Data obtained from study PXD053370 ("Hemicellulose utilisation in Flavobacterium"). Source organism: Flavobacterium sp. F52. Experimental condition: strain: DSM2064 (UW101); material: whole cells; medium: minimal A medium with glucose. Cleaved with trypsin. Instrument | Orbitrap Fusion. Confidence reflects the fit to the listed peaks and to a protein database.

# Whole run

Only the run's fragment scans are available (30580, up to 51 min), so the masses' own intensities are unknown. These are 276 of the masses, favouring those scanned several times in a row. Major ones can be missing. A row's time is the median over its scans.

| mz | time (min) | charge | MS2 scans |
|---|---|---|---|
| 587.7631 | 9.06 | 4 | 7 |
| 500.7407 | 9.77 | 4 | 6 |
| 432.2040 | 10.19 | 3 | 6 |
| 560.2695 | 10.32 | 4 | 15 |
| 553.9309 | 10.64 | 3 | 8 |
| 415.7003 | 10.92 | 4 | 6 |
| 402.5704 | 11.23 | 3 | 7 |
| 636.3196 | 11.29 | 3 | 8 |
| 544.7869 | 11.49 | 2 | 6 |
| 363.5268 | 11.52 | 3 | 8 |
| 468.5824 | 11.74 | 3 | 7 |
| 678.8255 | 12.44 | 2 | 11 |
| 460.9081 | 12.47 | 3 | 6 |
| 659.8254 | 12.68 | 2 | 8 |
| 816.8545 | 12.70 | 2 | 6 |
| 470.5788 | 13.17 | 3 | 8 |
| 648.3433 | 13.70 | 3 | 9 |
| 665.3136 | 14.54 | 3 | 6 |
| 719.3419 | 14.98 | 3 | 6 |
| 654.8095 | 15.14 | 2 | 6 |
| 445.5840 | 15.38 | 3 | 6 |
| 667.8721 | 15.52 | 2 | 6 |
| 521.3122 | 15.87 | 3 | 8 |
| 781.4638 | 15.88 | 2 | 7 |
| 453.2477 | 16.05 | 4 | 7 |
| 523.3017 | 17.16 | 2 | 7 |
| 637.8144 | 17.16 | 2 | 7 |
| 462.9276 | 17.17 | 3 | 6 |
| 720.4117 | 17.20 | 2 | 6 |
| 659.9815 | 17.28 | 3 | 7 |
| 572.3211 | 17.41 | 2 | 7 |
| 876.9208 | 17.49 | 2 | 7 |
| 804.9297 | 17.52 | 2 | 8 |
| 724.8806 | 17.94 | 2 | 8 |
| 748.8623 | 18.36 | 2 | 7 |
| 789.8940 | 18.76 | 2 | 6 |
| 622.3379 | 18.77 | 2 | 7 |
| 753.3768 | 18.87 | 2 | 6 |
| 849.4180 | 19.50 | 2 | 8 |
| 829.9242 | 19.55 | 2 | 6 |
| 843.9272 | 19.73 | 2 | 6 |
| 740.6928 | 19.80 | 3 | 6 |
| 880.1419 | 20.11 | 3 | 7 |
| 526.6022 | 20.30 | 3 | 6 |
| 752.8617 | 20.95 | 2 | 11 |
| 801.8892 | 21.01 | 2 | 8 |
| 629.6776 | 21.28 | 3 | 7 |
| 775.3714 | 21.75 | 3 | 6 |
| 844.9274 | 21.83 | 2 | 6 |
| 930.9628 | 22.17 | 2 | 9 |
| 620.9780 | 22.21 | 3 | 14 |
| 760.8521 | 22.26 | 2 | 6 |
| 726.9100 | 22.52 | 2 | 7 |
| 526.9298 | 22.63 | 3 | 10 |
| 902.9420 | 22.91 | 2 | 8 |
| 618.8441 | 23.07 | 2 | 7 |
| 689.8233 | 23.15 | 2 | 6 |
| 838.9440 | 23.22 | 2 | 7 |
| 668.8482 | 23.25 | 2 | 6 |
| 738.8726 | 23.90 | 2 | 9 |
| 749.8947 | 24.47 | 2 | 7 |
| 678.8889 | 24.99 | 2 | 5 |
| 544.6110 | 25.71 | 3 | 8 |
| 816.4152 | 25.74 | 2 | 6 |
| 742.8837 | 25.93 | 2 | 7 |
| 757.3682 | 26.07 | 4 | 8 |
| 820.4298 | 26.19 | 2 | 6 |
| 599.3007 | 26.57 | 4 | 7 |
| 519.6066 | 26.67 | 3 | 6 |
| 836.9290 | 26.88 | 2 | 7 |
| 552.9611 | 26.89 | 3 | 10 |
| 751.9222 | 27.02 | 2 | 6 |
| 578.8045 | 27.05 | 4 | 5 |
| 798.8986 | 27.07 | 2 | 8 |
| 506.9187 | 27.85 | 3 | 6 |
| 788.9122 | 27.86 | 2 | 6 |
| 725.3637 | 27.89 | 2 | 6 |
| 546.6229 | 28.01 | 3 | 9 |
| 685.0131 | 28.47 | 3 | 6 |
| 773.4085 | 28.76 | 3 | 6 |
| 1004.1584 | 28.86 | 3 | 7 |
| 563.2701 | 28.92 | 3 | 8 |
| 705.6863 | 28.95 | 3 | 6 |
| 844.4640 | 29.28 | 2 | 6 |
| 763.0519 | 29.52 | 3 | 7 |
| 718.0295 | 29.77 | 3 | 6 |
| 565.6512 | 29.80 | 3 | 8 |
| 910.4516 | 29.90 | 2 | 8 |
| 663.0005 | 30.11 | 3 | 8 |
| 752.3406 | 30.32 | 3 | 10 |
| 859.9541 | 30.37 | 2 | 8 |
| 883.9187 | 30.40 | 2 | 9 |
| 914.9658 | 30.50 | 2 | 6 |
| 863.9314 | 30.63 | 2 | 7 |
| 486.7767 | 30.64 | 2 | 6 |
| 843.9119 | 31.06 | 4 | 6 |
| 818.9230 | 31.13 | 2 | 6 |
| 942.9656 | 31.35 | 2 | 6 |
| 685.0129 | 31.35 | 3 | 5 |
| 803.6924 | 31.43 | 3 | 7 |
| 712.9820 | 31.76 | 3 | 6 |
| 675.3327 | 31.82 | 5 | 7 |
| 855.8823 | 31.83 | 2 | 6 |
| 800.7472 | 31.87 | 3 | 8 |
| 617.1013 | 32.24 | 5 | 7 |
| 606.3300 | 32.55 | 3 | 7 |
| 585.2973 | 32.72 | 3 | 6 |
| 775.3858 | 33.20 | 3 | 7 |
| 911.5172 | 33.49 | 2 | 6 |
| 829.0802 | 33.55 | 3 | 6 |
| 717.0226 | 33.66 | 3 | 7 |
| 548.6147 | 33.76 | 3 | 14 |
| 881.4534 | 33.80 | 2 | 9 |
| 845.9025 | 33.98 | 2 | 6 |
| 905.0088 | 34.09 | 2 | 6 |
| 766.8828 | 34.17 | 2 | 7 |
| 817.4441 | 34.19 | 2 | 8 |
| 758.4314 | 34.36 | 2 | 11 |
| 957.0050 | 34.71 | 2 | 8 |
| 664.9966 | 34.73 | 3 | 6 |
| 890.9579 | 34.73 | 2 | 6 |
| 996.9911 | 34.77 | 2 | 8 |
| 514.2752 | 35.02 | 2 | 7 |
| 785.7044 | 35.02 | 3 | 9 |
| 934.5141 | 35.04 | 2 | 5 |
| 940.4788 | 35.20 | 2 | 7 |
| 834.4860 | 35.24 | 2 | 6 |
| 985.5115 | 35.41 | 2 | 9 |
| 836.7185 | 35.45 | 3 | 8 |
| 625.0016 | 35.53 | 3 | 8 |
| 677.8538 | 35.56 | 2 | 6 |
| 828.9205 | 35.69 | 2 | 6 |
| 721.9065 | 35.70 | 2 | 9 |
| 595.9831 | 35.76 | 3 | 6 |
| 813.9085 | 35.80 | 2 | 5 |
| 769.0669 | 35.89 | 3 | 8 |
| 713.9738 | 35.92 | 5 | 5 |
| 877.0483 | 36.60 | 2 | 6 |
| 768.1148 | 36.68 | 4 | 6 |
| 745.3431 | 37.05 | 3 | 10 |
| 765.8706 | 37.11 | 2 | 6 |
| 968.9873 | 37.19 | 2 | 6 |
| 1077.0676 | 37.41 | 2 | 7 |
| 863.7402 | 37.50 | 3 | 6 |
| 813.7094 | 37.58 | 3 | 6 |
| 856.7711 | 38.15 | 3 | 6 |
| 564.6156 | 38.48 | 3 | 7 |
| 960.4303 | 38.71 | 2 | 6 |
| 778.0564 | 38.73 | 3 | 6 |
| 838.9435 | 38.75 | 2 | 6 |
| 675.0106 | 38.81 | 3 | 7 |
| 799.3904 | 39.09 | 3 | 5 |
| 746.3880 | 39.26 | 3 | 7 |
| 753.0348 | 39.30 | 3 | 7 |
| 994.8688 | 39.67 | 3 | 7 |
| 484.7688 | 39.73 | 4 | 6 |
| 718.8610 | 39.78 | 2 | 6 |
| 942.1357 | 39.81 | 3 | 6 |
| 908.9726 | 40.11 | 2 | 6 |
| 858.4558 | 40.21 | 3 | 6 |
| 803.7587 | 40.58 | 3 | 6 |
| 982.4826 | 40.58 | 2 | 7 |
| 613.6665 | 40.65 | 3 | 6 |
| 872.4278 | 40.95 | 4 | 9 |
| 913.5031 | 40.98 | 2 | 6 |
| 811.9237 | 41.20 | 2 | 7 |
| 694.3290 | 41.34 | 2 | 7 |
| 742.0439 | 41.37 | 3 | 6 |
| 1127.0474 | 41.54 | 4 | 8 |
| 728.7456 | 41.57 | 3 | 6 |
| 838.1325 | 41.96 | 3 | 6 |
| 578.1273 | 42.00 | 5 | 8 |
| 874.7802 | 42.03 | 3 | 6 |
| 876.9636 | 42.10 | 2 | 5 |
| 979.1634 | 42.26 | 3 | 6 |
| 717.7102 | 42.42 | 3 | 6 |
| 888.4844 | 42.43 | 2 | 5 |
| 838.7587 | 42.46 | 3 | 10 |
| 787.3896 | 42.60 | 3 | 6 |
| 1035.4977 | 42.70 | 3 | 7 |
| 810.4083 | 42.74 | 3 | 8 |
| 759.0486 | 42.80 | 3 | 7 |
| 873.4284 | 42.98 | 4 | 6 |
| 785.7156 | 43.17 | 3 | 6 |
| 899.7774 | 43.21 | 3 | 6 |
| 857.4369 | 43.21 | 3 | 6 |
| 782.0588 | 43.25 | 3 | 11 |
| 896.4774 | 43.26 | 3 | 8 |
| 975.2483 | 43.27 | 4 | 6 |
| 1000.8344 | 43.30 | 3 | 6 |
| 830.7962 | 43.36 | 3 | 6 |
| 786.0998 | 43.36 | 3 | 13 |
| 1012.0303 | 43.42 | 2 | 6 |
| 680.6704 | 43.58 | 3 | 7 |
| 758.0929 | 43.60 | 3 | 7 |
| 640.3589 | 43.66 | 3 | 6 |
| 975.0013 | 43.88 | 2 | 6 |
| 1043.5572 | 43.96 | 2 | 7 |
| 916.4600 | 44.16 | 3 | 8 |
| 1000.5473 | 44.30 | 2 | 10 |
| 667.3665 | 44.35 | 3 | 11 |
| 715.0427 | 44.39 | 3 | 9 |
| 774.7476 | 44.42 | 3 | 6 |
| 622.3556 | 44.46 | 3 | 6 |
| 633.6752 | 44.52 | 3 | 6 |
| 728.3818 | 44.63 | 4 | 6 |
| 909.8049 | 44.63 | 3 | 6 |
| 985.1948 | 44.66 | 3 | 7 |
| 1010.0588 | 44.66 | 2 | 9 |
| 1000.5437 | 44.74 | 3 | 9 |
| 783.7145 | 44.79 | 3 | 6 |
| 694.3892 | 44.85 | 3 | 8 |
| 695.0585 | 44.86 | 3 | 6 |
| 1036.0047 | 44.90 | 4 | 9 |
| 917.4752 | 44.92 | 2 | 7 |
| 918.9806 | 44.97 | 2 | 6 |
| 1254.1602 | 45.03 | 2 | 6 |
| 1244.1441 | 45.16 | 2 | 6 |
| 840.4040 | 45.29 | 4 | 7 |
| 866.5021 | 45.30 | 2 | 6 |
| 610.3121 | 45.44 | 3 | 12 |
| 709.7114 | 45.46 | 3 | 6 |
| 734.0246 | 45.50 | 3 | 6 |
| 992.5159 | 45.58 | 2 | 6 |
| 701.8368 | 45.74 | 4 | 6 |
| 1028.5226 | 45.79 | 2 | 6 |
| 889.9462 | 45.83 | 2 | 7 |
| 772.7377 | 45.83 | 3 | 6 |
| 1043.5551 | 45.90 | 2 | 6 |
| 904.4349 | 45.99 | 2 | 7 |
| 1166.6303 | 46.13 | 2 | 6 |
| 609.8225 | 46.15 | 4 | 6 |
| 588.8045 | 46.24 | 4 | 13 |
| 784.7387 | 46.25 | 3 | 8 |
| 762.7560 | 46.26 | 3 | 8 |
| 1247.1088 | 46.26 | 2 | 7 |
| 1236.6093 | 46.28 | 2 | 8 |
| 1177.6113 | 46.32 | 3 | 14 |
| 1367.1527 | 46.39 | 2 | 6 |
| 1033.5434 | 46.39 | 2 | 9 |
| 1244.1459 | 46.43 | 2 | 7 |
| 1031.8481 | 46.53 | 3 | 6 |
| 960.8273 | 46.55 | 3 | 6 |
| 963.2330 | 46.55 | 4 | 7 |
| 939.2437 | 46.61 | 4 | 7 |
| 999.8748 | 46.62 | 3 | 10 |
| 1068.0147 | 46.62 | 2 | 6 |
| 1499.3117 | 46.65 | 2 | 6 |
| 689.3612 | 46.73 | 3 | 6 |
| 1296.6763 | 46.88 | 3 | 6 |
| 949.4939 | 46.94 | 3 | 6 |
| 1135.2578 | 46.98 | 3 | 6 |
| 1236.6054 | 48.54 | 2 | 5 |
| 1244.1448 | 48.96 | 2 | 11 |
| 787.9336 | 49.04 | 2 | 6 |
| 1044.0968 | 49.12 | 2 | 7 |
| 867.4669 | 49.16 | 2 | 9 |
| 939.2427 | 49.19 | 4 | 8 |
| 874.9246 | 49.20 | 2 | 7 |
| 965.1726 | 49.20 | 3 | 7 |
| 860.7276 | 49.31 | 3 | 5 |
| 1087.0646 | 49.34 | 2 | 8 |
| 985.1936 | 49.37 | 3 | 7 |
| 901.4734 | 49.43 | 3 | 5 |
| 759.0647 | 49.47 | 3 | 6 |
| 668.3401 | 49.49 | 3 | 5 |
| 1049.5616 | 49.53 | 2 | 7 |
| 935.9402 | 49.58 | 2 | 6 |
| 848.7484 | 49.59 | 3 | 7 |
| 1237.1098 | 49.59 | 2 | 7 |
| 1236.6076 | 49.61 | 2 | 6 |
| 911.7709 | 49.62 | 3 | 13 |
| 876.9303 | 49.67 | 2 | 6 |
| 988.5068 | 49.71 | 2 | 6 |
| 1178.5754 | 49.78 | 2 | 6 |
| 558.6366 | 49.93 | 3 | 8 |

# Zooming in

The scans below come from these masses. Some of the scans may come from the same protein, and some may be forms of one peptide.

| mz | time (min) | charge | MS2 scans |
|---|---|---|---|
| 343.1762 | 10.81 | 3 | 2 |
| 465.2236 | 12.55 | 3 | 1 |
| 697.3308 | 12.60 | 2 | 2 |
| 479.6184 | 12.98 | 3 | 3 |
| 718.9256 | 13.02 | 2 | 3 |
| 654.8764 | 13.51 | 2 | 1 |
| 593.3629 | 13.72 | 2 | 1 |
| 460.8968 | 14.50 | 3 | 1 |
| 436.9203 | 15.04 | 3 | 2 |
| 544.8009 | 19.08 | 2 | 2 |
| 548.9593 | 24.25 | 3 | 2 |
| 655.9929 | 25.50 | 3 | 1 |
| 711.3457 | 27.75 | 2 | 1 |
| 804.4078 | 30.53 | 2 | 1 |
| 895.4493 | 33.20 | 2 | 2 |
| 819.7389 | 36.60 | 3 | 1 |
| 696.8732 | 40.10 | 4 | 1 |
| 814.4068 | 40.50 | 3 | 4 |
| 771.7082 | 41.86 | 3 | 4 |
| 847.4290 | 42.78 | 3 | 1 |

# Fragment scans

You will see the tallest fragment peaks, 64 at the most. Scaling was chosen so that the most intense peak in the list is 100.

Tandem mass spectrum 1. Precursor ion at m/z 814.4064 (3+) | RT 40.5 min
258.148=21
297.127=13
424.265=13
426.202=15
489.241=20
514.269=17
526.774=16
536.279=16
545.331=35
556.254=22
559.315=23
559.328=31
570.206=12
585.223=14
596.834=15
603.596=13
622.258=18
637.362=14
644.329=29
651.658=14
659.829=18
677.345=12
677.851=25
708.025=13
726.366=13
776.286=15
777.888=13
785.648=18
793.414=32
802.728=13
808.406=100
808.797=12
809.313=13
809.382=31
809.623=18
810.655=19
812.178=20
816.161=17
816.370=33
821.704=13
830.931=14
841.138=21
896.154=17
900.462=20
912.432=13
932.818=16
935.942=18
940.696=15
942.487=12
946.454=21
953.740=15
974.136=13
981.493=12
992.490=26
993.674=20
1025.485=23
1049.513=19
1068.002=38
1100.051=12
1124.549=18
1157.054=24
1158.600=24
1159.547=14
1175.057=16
Labelled peaks: 637.362 (y5), 677.345 (y11^2), 992.490 (y17^2), 1157.054 (y20^2), 644.329 (b6), 258.148 (y2-H2O), 556.254 (b5-NH3), 808.406 (parent-H2O^3)
Match: KSELDAIMAETQKEETFLTEK (prob. 90%)
Protein: Zn-ribbon protein (NU08_4224, A0A444VSX8, Flavobacterium anhuiense)

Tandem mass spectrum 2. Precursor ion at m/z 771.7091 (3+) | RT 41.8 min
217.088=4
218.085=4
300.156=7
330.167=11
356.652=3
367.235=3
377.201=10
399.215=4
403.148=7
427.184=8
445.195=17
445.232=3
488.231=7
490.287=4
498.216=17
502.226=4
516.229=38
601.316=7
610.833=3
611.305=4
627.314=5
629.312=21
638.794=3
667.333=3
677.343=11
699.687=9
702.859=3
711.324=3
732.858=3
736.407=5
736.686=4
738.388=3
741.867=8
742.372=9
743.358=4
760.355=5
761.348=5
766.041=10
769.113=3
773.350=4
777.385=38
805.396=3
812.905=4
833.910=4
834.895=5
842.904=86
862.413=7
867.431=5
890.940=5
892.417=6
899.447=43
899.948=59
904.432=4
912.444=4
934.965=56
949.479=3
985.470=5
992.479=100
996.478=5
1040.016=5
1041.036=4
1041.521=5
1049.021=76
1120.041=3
Against scan 1, the neutral mass is about 128.09 Da lighter. Shared peaks include that scan's y11^2 and y17^2. Shifted by that mass: scan 1's b6 to 516.229 (b5 here).
Labelled peaks: 377.201 (y3), 490.287 (y4), 867.431 (y7), 996.478 (y8), 677.343 (y11^2), 741.867 (y12^2), 777.385 (y13^2), 842.904 (y14^2), 899.447 (y15^2), 934.965 (y16^2), 992.479 (y17^2), 1049.021 (y18^2), 699.687 (y18^3), 330.167 (b3), 445.195 (b4), 516.229 (b5), 629.312 (b6), 760.355 (b7), 732.858 (y12-H2O^2), 833.910 (y14-H2O^2), 890.940 (y15-NH3^2), 1040.016 (y18-H2O^2), 427.184 (b4-H2O), 498.216 (b5-H2O), 611.305 (b6-H2O), 488.231 (a5), 601.316 (a6), 766.041 (parent-NH3^3), 300.156 (LDA internal), 742.372 (y12^2 iso1), 899.948 (y15^2 iso1)
Match: SELDAIMAETQKEETFLTEK (prob. 99%)
Protein: Zn-ribbon protein (NU08_4224, A0A444VSX8, Flavobacterium anhuiense)

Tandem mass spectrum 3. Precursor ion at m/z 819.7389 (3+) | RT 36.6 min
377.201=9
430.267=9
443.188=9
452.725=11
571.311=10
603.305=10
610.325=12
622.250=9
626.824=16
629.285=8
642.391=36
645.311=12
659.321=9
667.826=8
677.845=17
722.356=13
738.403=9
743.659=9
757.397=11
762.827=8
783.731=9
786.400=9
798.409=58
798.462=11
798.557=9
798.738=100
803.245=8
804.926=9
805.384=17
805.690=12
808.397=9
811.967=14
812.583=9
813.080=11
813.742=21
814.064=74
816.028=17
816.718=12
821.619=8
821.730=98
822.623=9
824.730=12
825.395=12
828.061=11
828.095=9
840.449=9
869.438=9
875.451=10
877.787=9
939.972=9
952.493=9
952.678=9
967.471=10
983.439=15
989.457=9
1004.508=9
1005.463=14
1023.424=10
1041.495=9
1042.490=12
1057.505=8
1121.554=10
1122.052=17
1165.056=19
Labelled peaks: 377.201 (y3), 738.403 (y6), 626.824 (y10^2), 1121.554 (y19^2), 1165.056 (y20^2), 757.397 (b7), 452.725 (b8^2), 840.449 (b8-CH4SO), 722.356 (b13-H2O^2), 798.409 (parent-CH4SO^3), 813.742 (parent-H2O^3), 814.064 (parent-NH3^3), 798.738 (parent-CH4SO^3 iso1), 1122.052 (y19^2 iso1)
Match: KSELDAIM[+15.9949]AETQKEETFLTEK (prob. 90%)
Protein: Zn-ribbon protein (NU08_4224, A0A444VSX8, Flavobacterium anhuiense)

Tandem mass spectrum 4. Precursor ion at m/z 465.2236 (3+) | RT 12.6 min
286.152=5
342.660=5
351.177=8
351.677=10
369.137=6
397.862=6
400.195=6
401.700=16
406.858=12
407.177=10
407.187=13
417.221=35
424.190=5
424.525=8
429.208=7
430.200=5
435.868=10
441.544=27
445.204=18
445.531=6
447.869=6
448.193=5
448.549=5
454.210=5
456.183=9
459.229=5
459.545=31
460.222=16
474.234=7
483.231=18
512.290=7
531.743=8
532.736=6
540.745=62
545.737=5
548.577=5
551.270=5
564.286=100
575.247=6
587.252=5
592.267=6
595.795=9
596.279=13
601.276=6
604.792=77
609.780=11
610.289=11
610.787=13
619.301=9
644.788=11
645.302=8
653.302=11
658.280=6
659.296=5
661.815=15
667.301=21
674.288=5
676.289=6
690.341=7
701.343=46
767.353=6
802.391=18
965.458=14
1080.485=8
Labelled peaks: 417.221 (y3), 564.286 (y4), 701.343 (y5), 351.177 (y5^2), 802.391 (y6), 401.700 (y6^2), 965.458 (y7), 483.231 (y7^2), 1080.485 (y8), 540.745 (y8^2), 604.792 (y9^2), 661.815 (y10^2), 441.544 (y10^3), 429.208 (b4), 592.267 (b5), 286.152 (y2-NH3), 400.195 (y3-NH3), 342.660 (y5-NH3^2), 531.743 (y8-H2O^2), 596.279 (y9-NH3^2), 653.302 (y10-NH3^2), 575.247 (b5-NH3), 676.289 (b6-NH3), 407.177 (b7-NH3^2), 601.276 (b10-H2O^2), 459.545 (parent-NH3^3)
Match: ANKDYTHFNQR (prob. 99%)
Protein: SGNH hydrolase-type esterase domain-containing protein (BB050_02275, A0AAC9D0L6, Flavobacterium anhuiense)

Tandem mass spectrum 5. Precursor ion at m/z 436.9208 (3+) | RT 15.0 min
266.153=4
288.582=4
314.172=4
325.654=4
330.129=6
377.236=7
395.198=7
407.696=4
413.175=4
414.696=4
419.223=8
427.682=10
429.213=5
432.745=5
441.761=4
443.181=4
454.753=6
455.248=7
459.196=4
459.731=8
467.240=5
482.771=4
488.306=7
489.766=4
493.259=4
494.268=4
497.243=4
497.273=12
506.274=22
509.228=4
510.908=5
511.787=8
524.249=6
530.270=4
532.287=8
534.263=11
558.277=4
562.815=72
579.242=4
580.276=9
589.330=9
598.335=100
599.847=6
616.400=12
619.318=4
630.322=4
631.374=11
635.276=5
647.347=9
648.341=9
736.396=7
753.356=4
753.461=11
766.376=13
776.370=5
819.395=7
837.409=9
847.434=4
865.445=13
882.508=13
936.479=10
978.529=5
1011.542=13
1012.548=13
Labelled peaks: 488.306 (y4), 616.400 (y5), 753.461 (y6), 377.236 (y6^2), 882.508 (y7), 1011.542 (y8), 506.274 (y8^2), 562.815 (y9^2), 598.335 (y10^2), 432.745 (y7-H2O^2), 497.273 (y8-H2O^2), 589.330 (y10-H2O^2), 467.240 (b8-NH3^2), 314.172 (AIE internal), 494.268 (HKEV internal), 1012.548 (y8 iso1)
Match: IAIEEHKEVIK (prob. 99%)
Protein: Zn-ribbon protein (NU08_4224, A0A444VSX8, Flavobacterium anhuiense)

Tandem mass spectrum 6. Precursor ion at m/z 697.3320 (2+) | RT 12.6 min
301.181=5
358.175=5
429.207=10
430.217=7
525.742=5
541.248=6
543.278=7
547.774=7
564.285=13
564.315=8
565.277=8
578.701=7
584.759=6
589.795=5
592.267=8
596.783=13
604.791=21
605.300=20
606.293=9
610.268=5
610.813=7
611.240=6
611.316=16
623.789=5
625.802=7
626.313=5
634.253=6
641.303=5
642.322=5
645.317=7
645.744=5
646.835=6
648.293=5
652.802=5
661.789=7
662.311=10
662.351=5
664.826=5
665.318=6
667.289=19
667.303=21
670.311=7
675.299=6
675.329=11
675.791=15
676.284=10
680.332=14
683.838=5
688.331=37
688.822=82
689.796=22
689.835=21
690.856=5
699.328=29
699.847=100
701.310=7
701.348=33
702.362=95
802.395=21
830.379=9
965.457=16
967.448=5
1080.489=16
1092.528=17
Same neutral mass as scan 4, in a different charge state and at about the same time. Recurring here: scan 4's b4, b5, y4, y5, y6, y7, y8 and y9^2.
Labelled peaks: 564.285 (y4), 701.348 (y5), 802.395 (y6), 965.457 (y7), 1080.489 (y8), 604.791 (y9^2), 429.207 (b4), 592.267 (b5), 830.379 (b7), 610.268 (b10^2), 652.802 (y10-H2O^2), 675.299 (b6-H2O), 676.284 (b6-NH3), 688.331 (parent-H2O^2), 688.822 (parent-NH3^2)
Match: ANKDYTHFNQR (prob. 99%)
Protein: SGNH hydrolase-type esterase domain-containing protein (BB050_02275, A0AAC9D0L6, Flavobacterium anhuiense)

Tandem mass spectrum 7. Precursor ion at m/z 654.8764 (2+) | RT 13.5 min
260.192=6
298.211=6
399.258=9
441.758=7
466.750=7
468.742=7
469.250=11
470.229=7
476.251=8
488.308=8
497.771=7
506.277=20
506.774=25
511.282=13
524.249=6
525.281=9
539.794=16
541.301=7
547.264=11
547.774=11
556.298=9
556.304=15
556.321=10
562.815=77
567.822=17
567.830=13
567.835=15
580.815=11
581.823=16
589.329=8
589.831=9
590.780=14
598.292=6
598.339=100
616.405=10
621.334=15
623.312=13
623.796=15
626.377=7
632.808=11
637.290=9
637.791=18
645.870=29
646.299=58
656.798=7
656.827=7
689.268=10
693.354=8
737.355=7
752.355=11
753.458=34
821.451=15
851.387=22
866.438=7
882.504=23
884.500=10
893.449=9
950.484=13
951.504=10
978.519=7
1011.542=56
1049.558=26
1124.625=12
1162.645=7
The same neutral mass as scan 5, at another charge, but 2 min earlier. The peaks in common include that scan's y4, y5, y6, y7, y8, y8^2, y9^2 and y10^2.
Labelled peaks: 488.308 (y4), 616.405 (y5), 753.458 (y6), 882.504 (y7), 441.758 (y7^2), 1011.542 (y8), 506.277 (y8^2), 1124.625 (y9), 562.815 (y9^2), 598.339 (y10^2), 298.211 (b3), 556.298 (b5), 693.354 (b6), 821.451 (b7), 950.484 (b8), 1049.558 (b9), 525.281 (b9^2), 1162.645 (b10), 581.823 (b10^2), 497.771 (y8-NH3^2), 589.329 (y10-H2O^2), 589.831 (y10-NH3^2), 466.750 (b8-H2O^2), 645.870 (parent-H2O^2), 506.774 (y8^2 iso1)
Match: IAIEEHKEVIK (prob. 99%)
Protein: Zn-ribbon protein (NU08_4224, A0A444VSX8, Flavobacterium anhuiense)

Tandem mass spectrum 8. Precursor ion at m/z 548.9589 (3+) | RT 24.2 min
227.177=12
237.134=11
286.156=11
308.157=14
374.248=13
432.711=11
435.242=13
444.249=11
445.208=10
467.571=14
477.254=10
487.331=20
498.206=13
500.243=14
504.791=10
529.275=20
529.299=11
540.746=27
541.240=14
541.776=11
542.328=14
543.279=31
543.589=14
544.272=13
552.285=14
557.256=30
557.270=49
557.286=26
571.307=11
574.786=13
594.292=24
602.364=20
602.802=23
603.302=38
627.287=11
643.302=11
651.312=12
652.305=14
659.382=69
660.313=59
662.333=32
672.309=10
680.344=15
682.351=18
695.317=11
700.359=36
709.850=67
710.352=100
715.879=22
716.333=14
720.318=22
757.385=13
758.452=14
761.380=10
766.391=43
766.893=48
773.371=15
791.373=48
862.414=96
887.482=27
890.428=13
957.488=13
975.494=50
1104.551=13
Labelled peaks: 662.333 (y5), 791.373 (y6), 862.414 (y7), 975.494 (y8), 552.285 (y9^2), 602.802 (y10^2), 660.313 (y11^2), 709.850 (y12^2), 766.391 (y13^2), 227.177 (b2), 773.371 (y6-H2O), 957.488 (y8-H2O), 594.292 (y10-NH3^2), 651.312 (y11-H2O^2), 757.385 (y13-H2O^2), 543.279 (parent-NH3^3), 710.352 (y12^2 iso1), 766.893 (y13^2 iso1)
Match: ILVDTQLAEEEKEK (prob. 99%)
Protein: Zn-ribbon protein (NU08_4224, A0A444VSX8, Flavobacterium anhuiense)

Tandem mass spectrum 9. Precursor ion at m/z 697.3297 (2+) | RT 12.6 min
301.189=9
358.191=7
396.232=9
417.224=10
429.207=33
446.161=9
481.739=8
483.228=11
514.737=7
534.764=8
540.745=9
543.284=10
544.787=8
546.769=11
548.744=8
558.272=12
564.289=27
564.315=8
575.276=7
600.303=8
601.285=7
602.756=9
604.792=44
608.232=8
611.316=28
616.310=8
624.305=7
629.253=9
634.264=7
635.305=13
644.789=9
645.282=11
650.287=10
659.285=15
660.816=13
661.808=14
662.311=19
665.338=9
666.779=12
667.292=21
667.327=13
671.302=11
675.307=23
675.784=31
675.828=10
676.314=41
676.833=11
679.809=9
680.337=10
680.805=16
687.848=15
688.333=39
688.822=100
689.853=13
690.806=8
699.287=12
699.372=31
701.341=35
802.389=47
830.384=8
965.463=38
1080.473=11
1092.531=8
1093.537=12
Same neutral mass as scan 4, in a different charge state and at about the same time. Recurring here: scan 4's y5, y6, y7, y7^2, y8, y8^2, y9^2 and y10^2.
Labelled peaks: 417.224 (y3), 564.289 (y4), 701.341 (y5), 802.389 (y6), 965.463 (y7), 483.228 (y7^2), 1080.473 (y8), 540.745 (y8^2), 604.792 (y9^2), 661.808 (y10^2), 429.207 (b4), 830.384 (b7), 675.307 (b6-H2O), 688.333 (parent-H2O^2), 688.822 (parent-NH3^2), 662.311 (y10^2 iso1)
Match: ANKDYTHFNQR (prob. 99%)
Protein: SGNH hydrolase-type esterase domain-containing protein (BB050_02275, A0AAC9D0L6, Flavobacterium anhuiense)

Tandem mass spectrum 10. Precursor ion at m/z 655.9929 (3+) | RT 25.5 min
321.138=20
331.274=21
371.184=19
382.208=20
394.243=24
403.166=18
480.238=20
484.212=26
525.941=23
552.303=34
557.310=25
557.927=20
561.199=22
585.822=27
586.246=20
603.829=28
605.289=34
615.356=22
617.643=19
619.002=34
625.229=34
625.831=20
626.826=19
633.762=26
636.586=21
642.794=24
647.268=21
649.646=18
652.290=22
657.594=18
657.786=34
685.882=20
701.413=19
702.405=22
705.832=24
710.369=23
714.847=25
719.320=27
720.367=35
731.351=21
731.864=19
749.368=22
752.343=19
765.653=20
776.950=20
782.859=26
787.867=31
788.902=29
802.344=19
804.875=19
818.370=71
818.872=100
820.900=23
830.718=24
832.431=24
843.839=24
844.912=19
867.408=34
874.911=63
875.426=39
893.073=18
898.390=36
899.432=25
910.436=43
Labelled peaks: none made
Match: no confident match

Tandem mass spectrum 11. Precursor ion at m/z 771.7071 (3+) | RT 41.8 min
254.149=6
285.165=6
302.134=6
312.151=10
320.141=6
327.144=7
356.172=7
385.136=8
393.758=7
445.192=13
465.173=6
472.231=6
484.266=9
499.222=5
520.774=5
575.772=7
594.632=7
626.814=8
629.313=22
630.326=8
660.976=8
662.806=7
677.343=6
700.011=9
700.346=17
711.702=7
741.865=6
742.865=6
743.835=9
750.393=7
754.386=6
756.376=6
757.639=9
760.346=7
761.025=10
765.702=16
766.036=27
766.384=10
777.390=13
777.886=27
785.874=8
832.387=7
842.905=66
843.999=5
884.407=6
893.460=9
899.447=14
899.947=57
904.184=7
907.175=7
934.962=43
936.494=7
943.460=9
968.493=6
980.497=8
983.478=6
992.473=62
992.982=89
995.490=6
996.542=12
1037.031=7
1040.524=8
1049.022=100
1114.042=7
The same precursor as scan 2 and at about the same time. Recurring here: scan 2's y11^2, y12^2, y13^2, y14^2, y15^2, y16^2, y17^2 and y18^2.
Labelled peaks: 626.814 (y10^2), 677.343 (y11^2), 741.865 (y12^2), 777.390 (y13^2), 842.905 (y14^2), 899.447 (y15^2), 934.962 (y16^2), 992.473 (y17^2), 1049.022 (y18^2), 445.192 (b4), 629.313 (b6), 760.346 (b7), 983.478 (y17-H2O^2), 1040.524 (y18-NH3^2), 312.151 (b3-H2O), 765.702 (parent-H2O^3), 766.036 (parent-NH3^3), 302.134 (AET internal), 992.982 (y17^2 iso1)
Match: SELDAIMAETQKEETFLTEK (prob. 90%)
Protein: Zn-ribbon protein (NU08_4224, A0A444VSX8, Flavobacterium anhuiense)

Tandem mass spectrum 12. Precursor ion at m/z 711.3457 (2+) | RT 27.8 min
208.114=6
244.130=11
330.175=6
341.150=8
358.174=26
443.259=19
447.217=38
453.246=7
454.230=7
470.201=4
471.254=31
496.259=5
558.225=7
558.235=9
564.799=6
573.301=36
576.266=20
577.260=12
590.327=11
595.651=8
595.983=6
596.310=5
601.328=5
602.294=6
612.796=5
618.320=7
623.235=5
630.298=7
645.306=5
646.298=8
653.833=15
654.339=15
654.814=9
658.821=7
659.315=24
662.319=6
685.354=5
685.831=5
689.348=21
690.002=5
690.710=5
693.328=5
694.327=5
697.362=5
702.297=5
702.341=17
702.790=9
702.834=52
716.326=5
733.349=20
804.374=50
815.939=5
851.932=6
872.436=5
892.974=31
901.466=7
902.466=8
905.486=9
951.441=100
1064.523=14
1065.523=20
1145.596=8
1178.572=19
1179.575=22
Labelled peaks: 447.217 (y5), 576.266 (y6), 689.348 (y7), 804.374 (y8), 951.441 (y9), 1064.523 (y10), 1178.572 (y11), 653.833 (y12^2), 244.130 (b2), 358.174 (b3), 471.254 (b4), 618.320 (b5), 733.349 (b6), 341.150 (b3-NH3), 453.246 (b4-H2O), 454.230 (b4-NH3), 716.326 (b6-NH3), 330.175 (a3), 443.259 (a4), 590.327 (a5), 702.341 (parent-H2O^2), 702.834 (parent-NH3^2), 654.339 (y12^2 iso1), 1179.575 (y11 iso1)
Match: DKNIFDIEGGGEK (prob. 99%)

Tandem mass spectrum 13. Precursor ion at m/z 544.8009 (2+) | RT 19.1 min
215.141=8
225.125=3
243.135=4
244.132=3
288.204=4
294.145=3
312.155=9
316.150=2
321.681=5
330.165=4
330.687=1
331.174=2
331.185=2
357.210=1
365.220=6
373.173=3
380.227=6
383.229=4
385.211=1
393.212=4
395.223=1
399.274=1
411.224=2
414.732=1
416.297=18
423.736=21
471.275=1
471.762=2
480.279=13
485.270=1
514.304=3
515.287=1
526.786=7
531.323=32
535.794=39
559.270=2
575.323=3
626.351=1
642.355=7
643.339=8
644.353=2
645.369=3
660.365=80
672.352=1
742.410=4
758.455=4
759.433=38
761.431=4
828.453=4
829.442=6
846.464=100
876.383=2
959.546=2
Labelled peaks: 288.204 (y2), 416.297 (y3), 531.323 (y4), 660.365 (y5), 330.687 (y5^2), 759.433 (y6), 846.464 (y7), 423.736 (y7^2), 959.546 (y8), 480.279 (y8^2), 243.135 (b2), 330.165 (b3), 399.274 (y3-NH3), 642.355 (y5-H2O), 643.339 (y5-NH3), 321.681 (y5-H2O^2), 742.410 (y6-NH3), 828.453 (y7-H2O), 829.442 (y7-NH3), 414.732 (y7-H2O^2), 471.275 (y8-H2O^2), 471.762 (y8-NH3^2), 225.125 (b2-H2O), 312.155 (b3-H2O), 411.224 (b4-H2O), 215.141 (a2), 535.794 (parent-H2O^2), 316.150 (SVE internal), 357.210 (DKL internal), 373.173 (EDK internal)
Match: ELSVEDKLR (prob. 99%)
Protein: Zn-ribbon protein (NU08_4224, A0A444VSX8, Flavobacterium anhuiense)

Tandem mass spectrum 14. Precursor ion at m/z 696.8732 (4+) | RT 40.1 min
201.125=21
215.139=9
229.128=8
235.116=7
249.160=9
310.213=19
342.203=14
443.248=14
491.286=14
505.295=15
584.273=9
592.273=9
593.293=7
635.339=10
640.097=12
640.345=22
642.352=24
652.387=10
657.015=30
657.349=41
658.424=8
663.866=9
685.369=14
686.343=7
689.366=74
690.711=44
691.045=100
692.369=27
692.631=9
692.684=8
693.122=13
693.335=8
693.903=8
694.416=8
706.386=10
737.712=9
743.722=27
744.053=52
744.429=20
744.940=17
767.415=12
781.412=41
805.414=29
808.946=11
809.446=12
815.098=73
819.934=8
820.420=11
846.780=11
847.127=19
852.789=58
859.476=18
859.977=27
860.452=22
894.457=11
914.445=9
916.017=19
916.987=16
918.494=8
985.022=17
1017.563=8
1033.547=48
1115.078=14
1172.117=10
Labelled peaks: 505.295 (y5), 642.352 (y6), 805.414 (y7), 918.494 (y8), 1017.563 (y9), 985.022 (y17^2), 657.015 (y17^3), 1033.547 (y18^2), 689.366 (y18^3), 1115.078 (y19^2), 743.722 (y19^3), 781.412 (y20^3), 815.098 (y21^3), 852.789 (y22^3), 342.203 (b3), 443.248 (b4), 819.934 (b14^2), 201.125 (a2), 692.369 (parent-H2O^4), 215.139 (LT internal), 235.116 (PH internal), 491.286 (LTLY internal), 592.273 (PHIDE internal), 657.349 (y17^3 iso1), 744.053 (y19^3 iso1)
Match: DILTLYPHIDESKIEVIYHGTSIK (prob. 99%)

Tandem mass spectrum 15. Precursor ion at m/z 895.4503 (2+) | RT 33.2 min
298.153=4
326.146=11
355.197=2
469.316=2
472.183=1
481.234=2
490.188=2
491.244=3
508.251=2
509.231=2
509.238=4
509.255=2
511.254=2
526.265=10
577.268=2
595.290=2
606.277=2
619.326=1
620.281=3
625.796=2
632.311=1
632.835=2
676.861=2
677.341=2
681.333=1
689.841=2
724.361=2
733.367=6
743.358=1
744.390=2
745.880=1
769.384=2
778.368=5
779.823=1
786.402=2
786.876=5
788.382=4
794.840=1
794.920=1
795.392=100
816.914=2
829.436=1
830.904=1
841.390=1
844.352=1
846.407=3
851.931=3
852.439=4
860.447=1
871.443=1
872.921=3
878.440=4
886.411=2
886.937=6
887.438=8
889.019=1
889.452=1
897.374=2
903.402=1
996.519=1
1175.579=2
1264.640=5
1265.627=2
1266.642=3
Labelled peaks: 491.244 (y4), 620.281 (y5), 733.367 (y6), 1264.640 (y11), 632.835 (y11^2), 689.841 (y12^2), 851.931 (y15^2), 526.265 (b5), 724.361 (b7), 795.392 (b8), 681.333 (y12-NH3^2), 786.876 (y14-NH3^2), 508.251 (b5-H2O), 509.238 (b5-NH3), 606.277 (b6-NH3), 778.368 (b8-NH3), 886.937 (parent-NH3^2), 326.146 (PNN internal), 852.439 (y15^2 iso1), 887.438 (parent-NH3^2 iso1)
Match: SLPNNPTAYVLESQEK (prob. 99%)

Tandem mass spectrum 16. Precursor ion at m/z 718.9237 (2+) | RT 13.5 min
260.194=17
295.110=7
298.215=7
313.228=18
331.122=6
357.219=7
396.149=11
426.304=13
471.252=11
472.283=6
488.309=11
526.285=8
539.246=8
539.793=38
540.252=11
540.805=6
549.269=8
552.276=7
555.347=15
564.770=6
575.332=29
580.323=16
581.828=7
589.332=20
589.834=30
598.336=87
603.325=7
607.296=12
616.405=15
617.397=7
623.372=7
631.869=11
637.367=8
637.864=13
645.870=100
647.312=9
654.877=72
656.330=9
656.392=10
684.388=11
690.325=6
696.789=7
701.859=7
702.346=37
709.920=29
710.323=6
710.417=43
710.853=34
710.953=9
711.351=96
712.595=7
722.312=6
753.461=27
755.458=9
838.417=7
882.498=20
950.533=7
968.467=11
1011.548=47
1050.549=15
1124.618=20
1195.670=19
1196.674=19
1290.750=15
Relative to scan 5, this peptide measures about 128.09 Da heavier. Shared peaks include scan 5's y4, y5, y6, y7, y8 and y10^2.
Labelled peaks: 260.194 (y2), 488.309 (y4), 616.405 (y5), 753.461 (y6), 882.498 (y7), 1011.548 (y8), 1124.618 (y9), 1195.670 (y10), 598.336 (y10^2), 654.877 (y11^2), 313.228 (b3), 426.304 (b4), 555.347 (b5), 684.388 (b6), 539.793 (b9^2), 589.332 (b10^2), 1290.750 (b11), 645.870 (b11^2), 589.834 (y10-NH3^2), 580.323 (b10-H2O^2), 637.367 (b11-NH3^2), 656.392 (a6), 709.920 (parent-H2O^2), 710.417 (parent-NH3^2), 396.149 (EEH internal), 1196.674 (y10 iso1)
Match: KIAIEEHKEVIK (prob. 99%)
Protein: Zn-ribbon protein (NU08_4224, A0A444VSX8, Flavobacterium anhuiense)

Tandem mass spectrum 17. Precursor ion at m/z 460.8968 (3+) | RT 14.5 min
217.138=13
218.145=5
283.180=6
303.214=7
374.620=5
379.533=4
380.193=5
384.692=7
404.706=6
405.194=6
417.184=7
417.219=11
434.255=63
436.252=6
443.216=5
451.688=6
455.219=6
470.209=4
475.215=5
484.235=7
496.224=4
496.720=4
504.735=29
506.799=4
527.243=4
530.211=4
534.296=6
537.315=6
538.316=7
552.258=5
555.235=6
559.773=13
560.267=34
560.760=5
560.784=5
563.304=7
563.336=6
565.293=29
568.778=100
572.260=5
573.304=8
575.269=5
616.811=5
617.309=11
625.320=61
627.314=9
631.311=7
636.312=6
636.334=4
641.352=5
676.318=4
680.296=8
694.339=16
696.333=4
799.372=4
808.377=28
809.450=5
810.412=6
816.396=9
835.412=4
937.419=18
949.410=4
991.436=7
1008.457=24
Labelled peaks: 303.214 (y2), 434.255 (y3), 565.293 (y4), 694.339 (y5), 808.377 (y6), 937.419 (y7), 1008.457 (y8), 504.735 (y8^2), 568.778 (y9^2), 625.320 (y10^2), 417.219 (y10^3), 573.304 (b5), 816.396 (b7), 676.318 (y5-H2O), 991.436 (y8-NH3), 496.224 (y8-NH3^2), 559.773 (y9-H2O^2), 560.267 (y9-NH3^2), 616.811 (y10-NH3^2), 799.372 (b7-NH3), 217.138 (a2), 455.219 (parent-NH3^3)
Match: MLKAENEMMKR (prob. 99%)

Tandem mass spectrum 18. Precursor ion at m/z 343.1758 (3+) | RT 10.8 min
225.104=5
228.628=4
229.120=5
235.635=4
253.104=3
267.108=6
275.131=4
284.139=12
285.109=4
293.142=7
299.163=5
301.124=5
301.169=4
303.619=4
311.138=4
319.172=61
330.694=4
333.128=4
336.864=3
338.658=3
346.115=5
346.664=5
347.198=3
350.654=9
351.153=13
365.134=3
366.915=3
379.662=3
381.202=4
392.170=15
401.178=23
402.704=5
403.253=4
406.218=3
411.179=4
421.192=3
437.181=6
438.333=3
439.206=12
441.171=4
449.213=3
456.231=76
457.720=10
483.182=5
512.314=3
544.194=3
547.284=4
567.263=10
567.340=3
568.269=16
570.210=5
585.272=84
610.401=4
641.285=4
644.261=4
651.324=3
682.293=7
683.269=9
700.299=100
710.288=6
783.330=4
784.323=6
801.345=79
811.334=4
Labelled peaks: 319.172 (y3), 456.231 (y4), 585.272 (y5), 293.142 (y5^2), 700.299 (y6), 350.654 (y6^2), 801.345 (y7), 401.178 (y7^2), 457.720 (y8^2), 439.206 (y4-NH3), 567.263 (y5-H2O), 284.139 (y5-H2O^2), 682.293 (y6-H2O), 683.269 (y6-NH3), 783.330 (y7-H2O), 784.323 (y7-NH3), 392.170 (y7-H2O^2), 267.108 (EH internal), 483.182 (TDEH internal)
Match: IITDEHSGR (prob. 99%)
Protein: Zn-ribbon protein (NU08_4224, A0A444VSX8, Flavobacterium anhuiense)

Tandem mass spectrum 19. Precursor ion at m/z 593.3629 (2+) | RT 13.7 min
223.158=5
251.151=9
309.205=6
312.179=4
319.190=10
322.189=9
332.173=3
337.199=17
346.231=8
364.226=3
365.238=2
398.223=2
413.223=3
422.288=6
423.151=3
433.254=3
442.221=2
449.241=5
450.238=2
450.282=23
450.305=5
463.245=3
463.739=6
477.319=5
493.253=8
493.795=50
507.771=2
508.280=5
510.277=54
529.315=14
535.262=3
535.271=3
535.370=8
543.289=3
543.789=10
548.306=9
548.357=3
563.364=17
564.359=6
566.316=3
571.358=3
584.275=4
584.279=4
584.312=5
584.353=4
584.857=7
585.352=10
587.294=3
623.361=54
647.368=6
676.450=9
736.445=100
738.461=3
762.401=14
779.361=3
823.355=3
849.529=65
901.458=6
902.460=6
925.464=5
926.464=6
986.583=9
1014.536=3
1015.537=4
Labelled peaks: 312.179 (y2), 413.223 (y3), 510.277 (y4), 623.361 (y5), 736.445 (y6), 849.529 (y7), 986.583 (y8), 493.795 (y8^2), 529.315 (y9^2), 337.199 (b3), 450.282 (b4), 563.364 (b5), 676.450 (b6), 493.253 (y4-NH3), 319.190 (b3-H2O), 433.254 (b4-NH3), 309.205 (a3), 422.288 (a4), 535.370 (a5), 584.353 (parent-H2O^2), 251.151 (HL internal), 322.189 (AHL internal), 477.319 (HLIL internal)
Match: KAHLILPTHR (prob. 99%)
Protein: Adenylosuccinate synthetase (purA, A0A444VXY7, Flavobacterium anhuiense)

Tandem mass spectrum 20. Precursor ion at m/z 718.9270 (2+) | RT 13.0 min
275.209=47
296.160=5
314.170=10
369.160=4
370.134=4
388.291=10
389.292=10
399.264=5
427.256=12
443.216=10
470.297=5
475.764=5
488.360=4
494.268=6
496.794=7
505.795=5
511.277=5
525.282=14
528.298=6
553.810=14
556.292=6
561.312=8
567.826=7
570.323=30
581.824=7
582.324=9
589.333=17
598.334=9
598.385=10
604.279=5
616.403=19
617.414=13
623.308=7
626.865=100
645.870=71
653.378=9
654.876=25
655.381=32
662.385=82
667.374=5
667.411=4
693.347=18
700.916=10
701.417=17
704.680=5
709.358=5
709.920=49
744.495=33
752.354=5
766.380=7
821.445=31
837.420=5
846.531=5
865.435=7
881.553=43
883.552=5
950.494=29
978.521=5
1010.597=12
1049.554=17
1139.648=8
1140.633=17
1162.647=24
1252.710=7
Relative to scan 5, this peptide measures about 128.10 Da heavier. Shifted by that mass: that scan's y4 to 616.403 (y5 here), y5 to 744.495 (y6 here), y6 to 881.553 (y7 here), y7 to 1010.597 (y8 here), y8 to 1139.648 (y9 here).
Labelled peaks: 275.209 (y2), 388.291 (y3), 616.403 (y5), 744.495 (y6), 881.553 (y7), 1010.597 (y8), 505.795 (y8^2), 1139.648 (y9), 570.323 (y9^2), 1252.710 (y10), 626.865 (y10^2), 662.385 (y11^2), 427.256 (b4), 556.292 (b5), 693.347 (b6), 821.445 (b7), 950.494 (b8), 1049.554 (b9), 525.282 (b9^2), 1162.647 (b10), 581.824 (b10^2), 645.870 (b11^2), 598.385 (y5-H2O), 496.794 (y8-H2O^2), 561.312 (y9-H2O^2), 653.378 (y11-H2O^2), 528.298 (a5), 709.920 (parent-H2O^2), 296.160 (AIE-H2O internal), 314.170 (AIE internal), 470.297 (KEVI internal), 494.268 (HKEV internal), 582.324 (b10^2 iso1)
Match: IAIEEHKEVIKK (prob. 99%)
Protein: Zn-ribbon protein (NU08_4224, A0A444VSX8, Flavobacterium anhuiense)

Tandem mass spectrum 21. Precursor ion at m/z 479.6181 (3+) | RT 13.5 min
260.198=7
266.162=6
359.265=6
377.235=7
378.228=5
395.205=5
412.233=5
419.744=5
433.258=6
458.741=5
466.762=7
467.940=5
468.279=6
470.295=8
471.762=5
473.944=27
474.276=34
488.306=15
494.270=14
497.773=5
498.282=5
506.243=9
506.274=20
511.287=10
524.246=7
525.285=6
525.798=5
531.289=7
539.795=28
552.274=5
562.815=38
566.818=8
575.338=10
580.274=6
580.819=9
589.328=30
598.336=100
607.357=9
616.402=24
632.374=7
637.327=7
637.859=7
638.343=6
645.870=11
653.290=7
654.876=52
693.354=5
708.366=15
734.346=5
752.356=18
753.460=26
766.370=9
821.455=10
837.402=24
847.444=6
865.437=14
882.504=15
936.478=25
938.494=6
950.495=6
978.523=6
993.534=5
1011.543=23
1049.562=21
The same neutral mass as scan 16, at another charge and at about the same time. Shared peaks include that scan's y2, y4, y5, y6, y7, y8, y10^2 and y11^2.
Labelled peaks: 260.198 (y2), 359.265 (y3), 488.306 (y4), 616.402 (y5), 753.460 (y6), 377.235 (y6^2), 882.504 (y7), 1011.543 (y8), 506.274 (y8^2), 562.815 (y9^2), 598.336 (y10^2), 654.876 (y11^2), 821.455 (b7), 539.795 (b9^2), 589.328 (b10^2), 645.870 (b11^2), 470.295 (y4-H2O), 993.534 (y8-H2O), 466.762 (b8-NH3^2), 531.289 (b9-NH3^2), 580.819 (b10-NH3^2), 473.944 (parent-NH3^3), 266.162 (HK internal), 395.205 (EHK internal), 494.270 (HKEV internal), 524.246 (EEHK internal), 474.276 (parent-NH3^3 iso1)
Match: KIAIEEHKEVIK (prob. 99%)
Protein: Zn-ribbon protein (NU08_4224, A0A444VSX8, Flavobacterium anhuiense)

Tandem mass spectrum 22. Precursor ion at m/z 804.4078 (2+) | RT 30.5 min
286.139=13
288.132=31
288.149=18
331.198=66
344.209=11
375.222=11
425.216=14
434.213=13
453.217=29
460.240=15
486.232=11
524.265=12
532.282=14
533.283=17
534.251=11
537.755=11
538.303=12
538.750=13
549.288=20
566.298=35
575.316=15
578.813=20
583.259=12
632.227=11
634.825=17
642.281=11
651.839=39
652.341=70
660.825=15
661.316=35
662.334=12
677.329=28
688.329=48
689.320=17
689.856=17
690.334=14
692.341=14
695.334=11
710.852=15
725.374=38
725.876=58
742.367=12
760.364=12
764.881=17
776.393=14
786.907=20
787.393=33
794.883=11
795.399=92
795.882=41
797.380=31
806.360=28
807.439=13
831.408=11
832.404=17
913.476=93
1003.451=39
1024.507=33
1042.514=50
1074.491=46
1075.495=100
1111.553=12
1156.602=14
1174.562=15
Labelled peaks: 331.198 (y3), 460.240 (y4), 688.329 (y6), 913.476 (y8), 1042.514 (y9), 651.839 (y11^2), 725.374 (y12^2), 453.217 (b4), 566.298 (b5), 695.334 (b6), 1024.507 (y9-H2O), 288.132 (b3-H2O), 677.329 (b6-H2O), 425.216 (a4), 538.303 (a5), 795.399 (parent-H2O^2), 795.882 (parent-NH3^2), 725.876 (y12^2 iso1)
Match: GTFFIEPKPMEPSK (prob. 99%)
Protein: Xylose isomerase (xylA, A0A444VT62, Flavobacterium anhuiense)

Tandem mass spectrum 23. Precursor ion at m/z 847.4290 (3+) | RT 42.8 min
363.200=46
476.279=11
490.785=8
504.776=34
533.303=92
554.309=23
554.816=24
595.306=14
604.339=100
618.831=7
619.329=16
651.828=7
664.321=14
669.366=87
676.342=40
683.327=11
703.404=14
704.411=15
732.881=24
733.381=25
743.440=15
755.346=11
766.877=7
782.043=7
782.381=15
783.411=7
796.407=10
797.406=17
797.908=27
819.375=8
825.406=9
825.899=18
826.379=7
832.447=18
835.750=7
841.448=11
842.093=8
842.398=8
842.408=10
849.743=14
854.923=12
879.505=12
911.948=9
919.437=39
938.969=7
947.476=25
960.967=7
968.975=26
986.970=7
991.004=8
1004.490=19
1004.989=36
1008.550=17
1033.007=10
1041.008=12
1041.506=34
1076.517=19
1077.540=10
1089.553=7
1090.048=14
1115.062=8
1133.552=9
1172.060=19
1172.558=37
Labelled peaks: 363.200 (y3), 476.279 (y4), 533.303 (y5), 604.339 (y6), 703.404 (y7), 832.447 (y8), 947.476 (y9), 1076.517 (y10), 595.306 (y11^2), 766.877 (y14^2), 669.366 (b6), 879.505 (b8), 1008.550 (b9), 504.776 (b9^2), 554.309 (b10^2), 618.831 (b11^2), 676.342 (b12^2), 732.881 (b13^2), 797.406 (b14^2), 854.923 (b15^2), 919.437 (b16^2), 968.975 (b17^2), 1004.490 (b18^2), 1033.007 (b19^2), 1089.553 (b20^2), 1172.558 (y11-NH3), 1077.540 (y20-NH3^2), 683.327 (PLEVED internal), 554.816 (b10^2 iso1), 733.381 (b13^2 iso1), 797.908 (b14^2 iso1), 1004.989 (b18^2 iso1), 1090.048 (b20^2 iso1)
Match: NVRGELPLEVEDLEDEVAGLSTR (prob. 99%)
Protein: Zn-ribbon protein (NU08_4224, A0A444VSX8, Flavobacterium anhuiense)

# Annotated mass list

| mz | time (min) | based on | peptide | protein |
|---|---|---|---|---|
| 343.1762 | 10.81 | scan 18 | IITDEHSGR | Zn-ribbon protein (A0A444VSX8) |
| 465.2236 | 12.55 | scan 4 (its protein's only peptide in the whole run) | ANKDYTHFNQR | SGNH hydrolase-type esterase domain-containing protein (A0AAC9D0L6) (rests on one peptide) |
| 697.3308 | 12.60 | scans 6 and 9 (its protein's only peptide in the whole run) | ANKDYTHFNQR | SGNH hydrolase-type esterase domain-containing protein (A0AAC9D0L6) (rests on one peptide) |
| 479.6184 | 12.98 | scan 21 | KIAIEEHKEVIK | Zn-ribbon protein (A0A444VSX8) |
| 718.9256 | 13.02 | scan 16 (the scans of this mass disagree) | KIAIEEHKEVIK | Zn-ribbon protein (A0A444VSX8) |
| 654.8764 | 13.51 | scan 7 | IAIEEHKEVIK | Zn-ribbon protein (A0A444VSX8) |
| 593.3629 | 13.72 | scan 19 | KAHLILPTHR | purA |
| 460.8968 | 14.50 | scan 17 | MLKAENEMMKR | - |
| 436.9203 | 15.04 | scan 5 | IAIEEHKEVIK | Zn-ribbon protein (A0A444VSX8) |
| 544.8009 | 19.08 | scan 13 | ELSVEDKLR | Zn-ribbon protein (A0A444VSX8) |
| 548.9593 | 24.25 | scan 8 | ILVDTQLAEEEKEK | Zn-ribbon protein (A0A444VSX8) |
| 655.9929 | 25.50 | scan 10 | no label | - |
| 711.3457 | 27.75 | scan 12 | DKNIFDIEGGGEK | - |
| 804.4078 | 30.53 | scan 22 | GTFFIEPKPMEPSK | xylA |
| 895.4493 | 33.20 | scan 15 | SLPNNPTAYVLESQEK | - |
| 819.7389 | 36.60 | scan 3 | KSELDAIM[+15.9949]AETQKEETFLTEK | Zn-ribbon protein (A0A444VSX8) |
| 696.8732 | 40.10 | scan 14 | DILTLYPHIDESKIEVIYHGTSIK | - |
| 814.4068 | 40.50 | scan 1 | KSELDAIMAETQKEETFLTEK | Zn-ribbon protein (A0A444VSX8) |
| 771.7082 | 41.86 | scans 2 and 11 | SELDAIMAETQKEETFLTEK | Zn-ribbon protein (A0A444VSX8) |
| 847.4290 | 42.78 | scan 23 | NVRGELPLEVEDLEDEVAGLSTR | Zn-ribbon protein (A0A444VSX8) |

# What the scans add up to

- Scans 1, 2, 3, 5, 7, 8, 11, 13, 16, 18, 20, 21 and 23: 9 peptides of Zn-ribbon protein (NU08_4224, A0A444VSX8, Flavobacterium anhuiense). These scans cover residues 6-14, 31-53, 72-84, 151-171 and 229-251 of its 259 residues.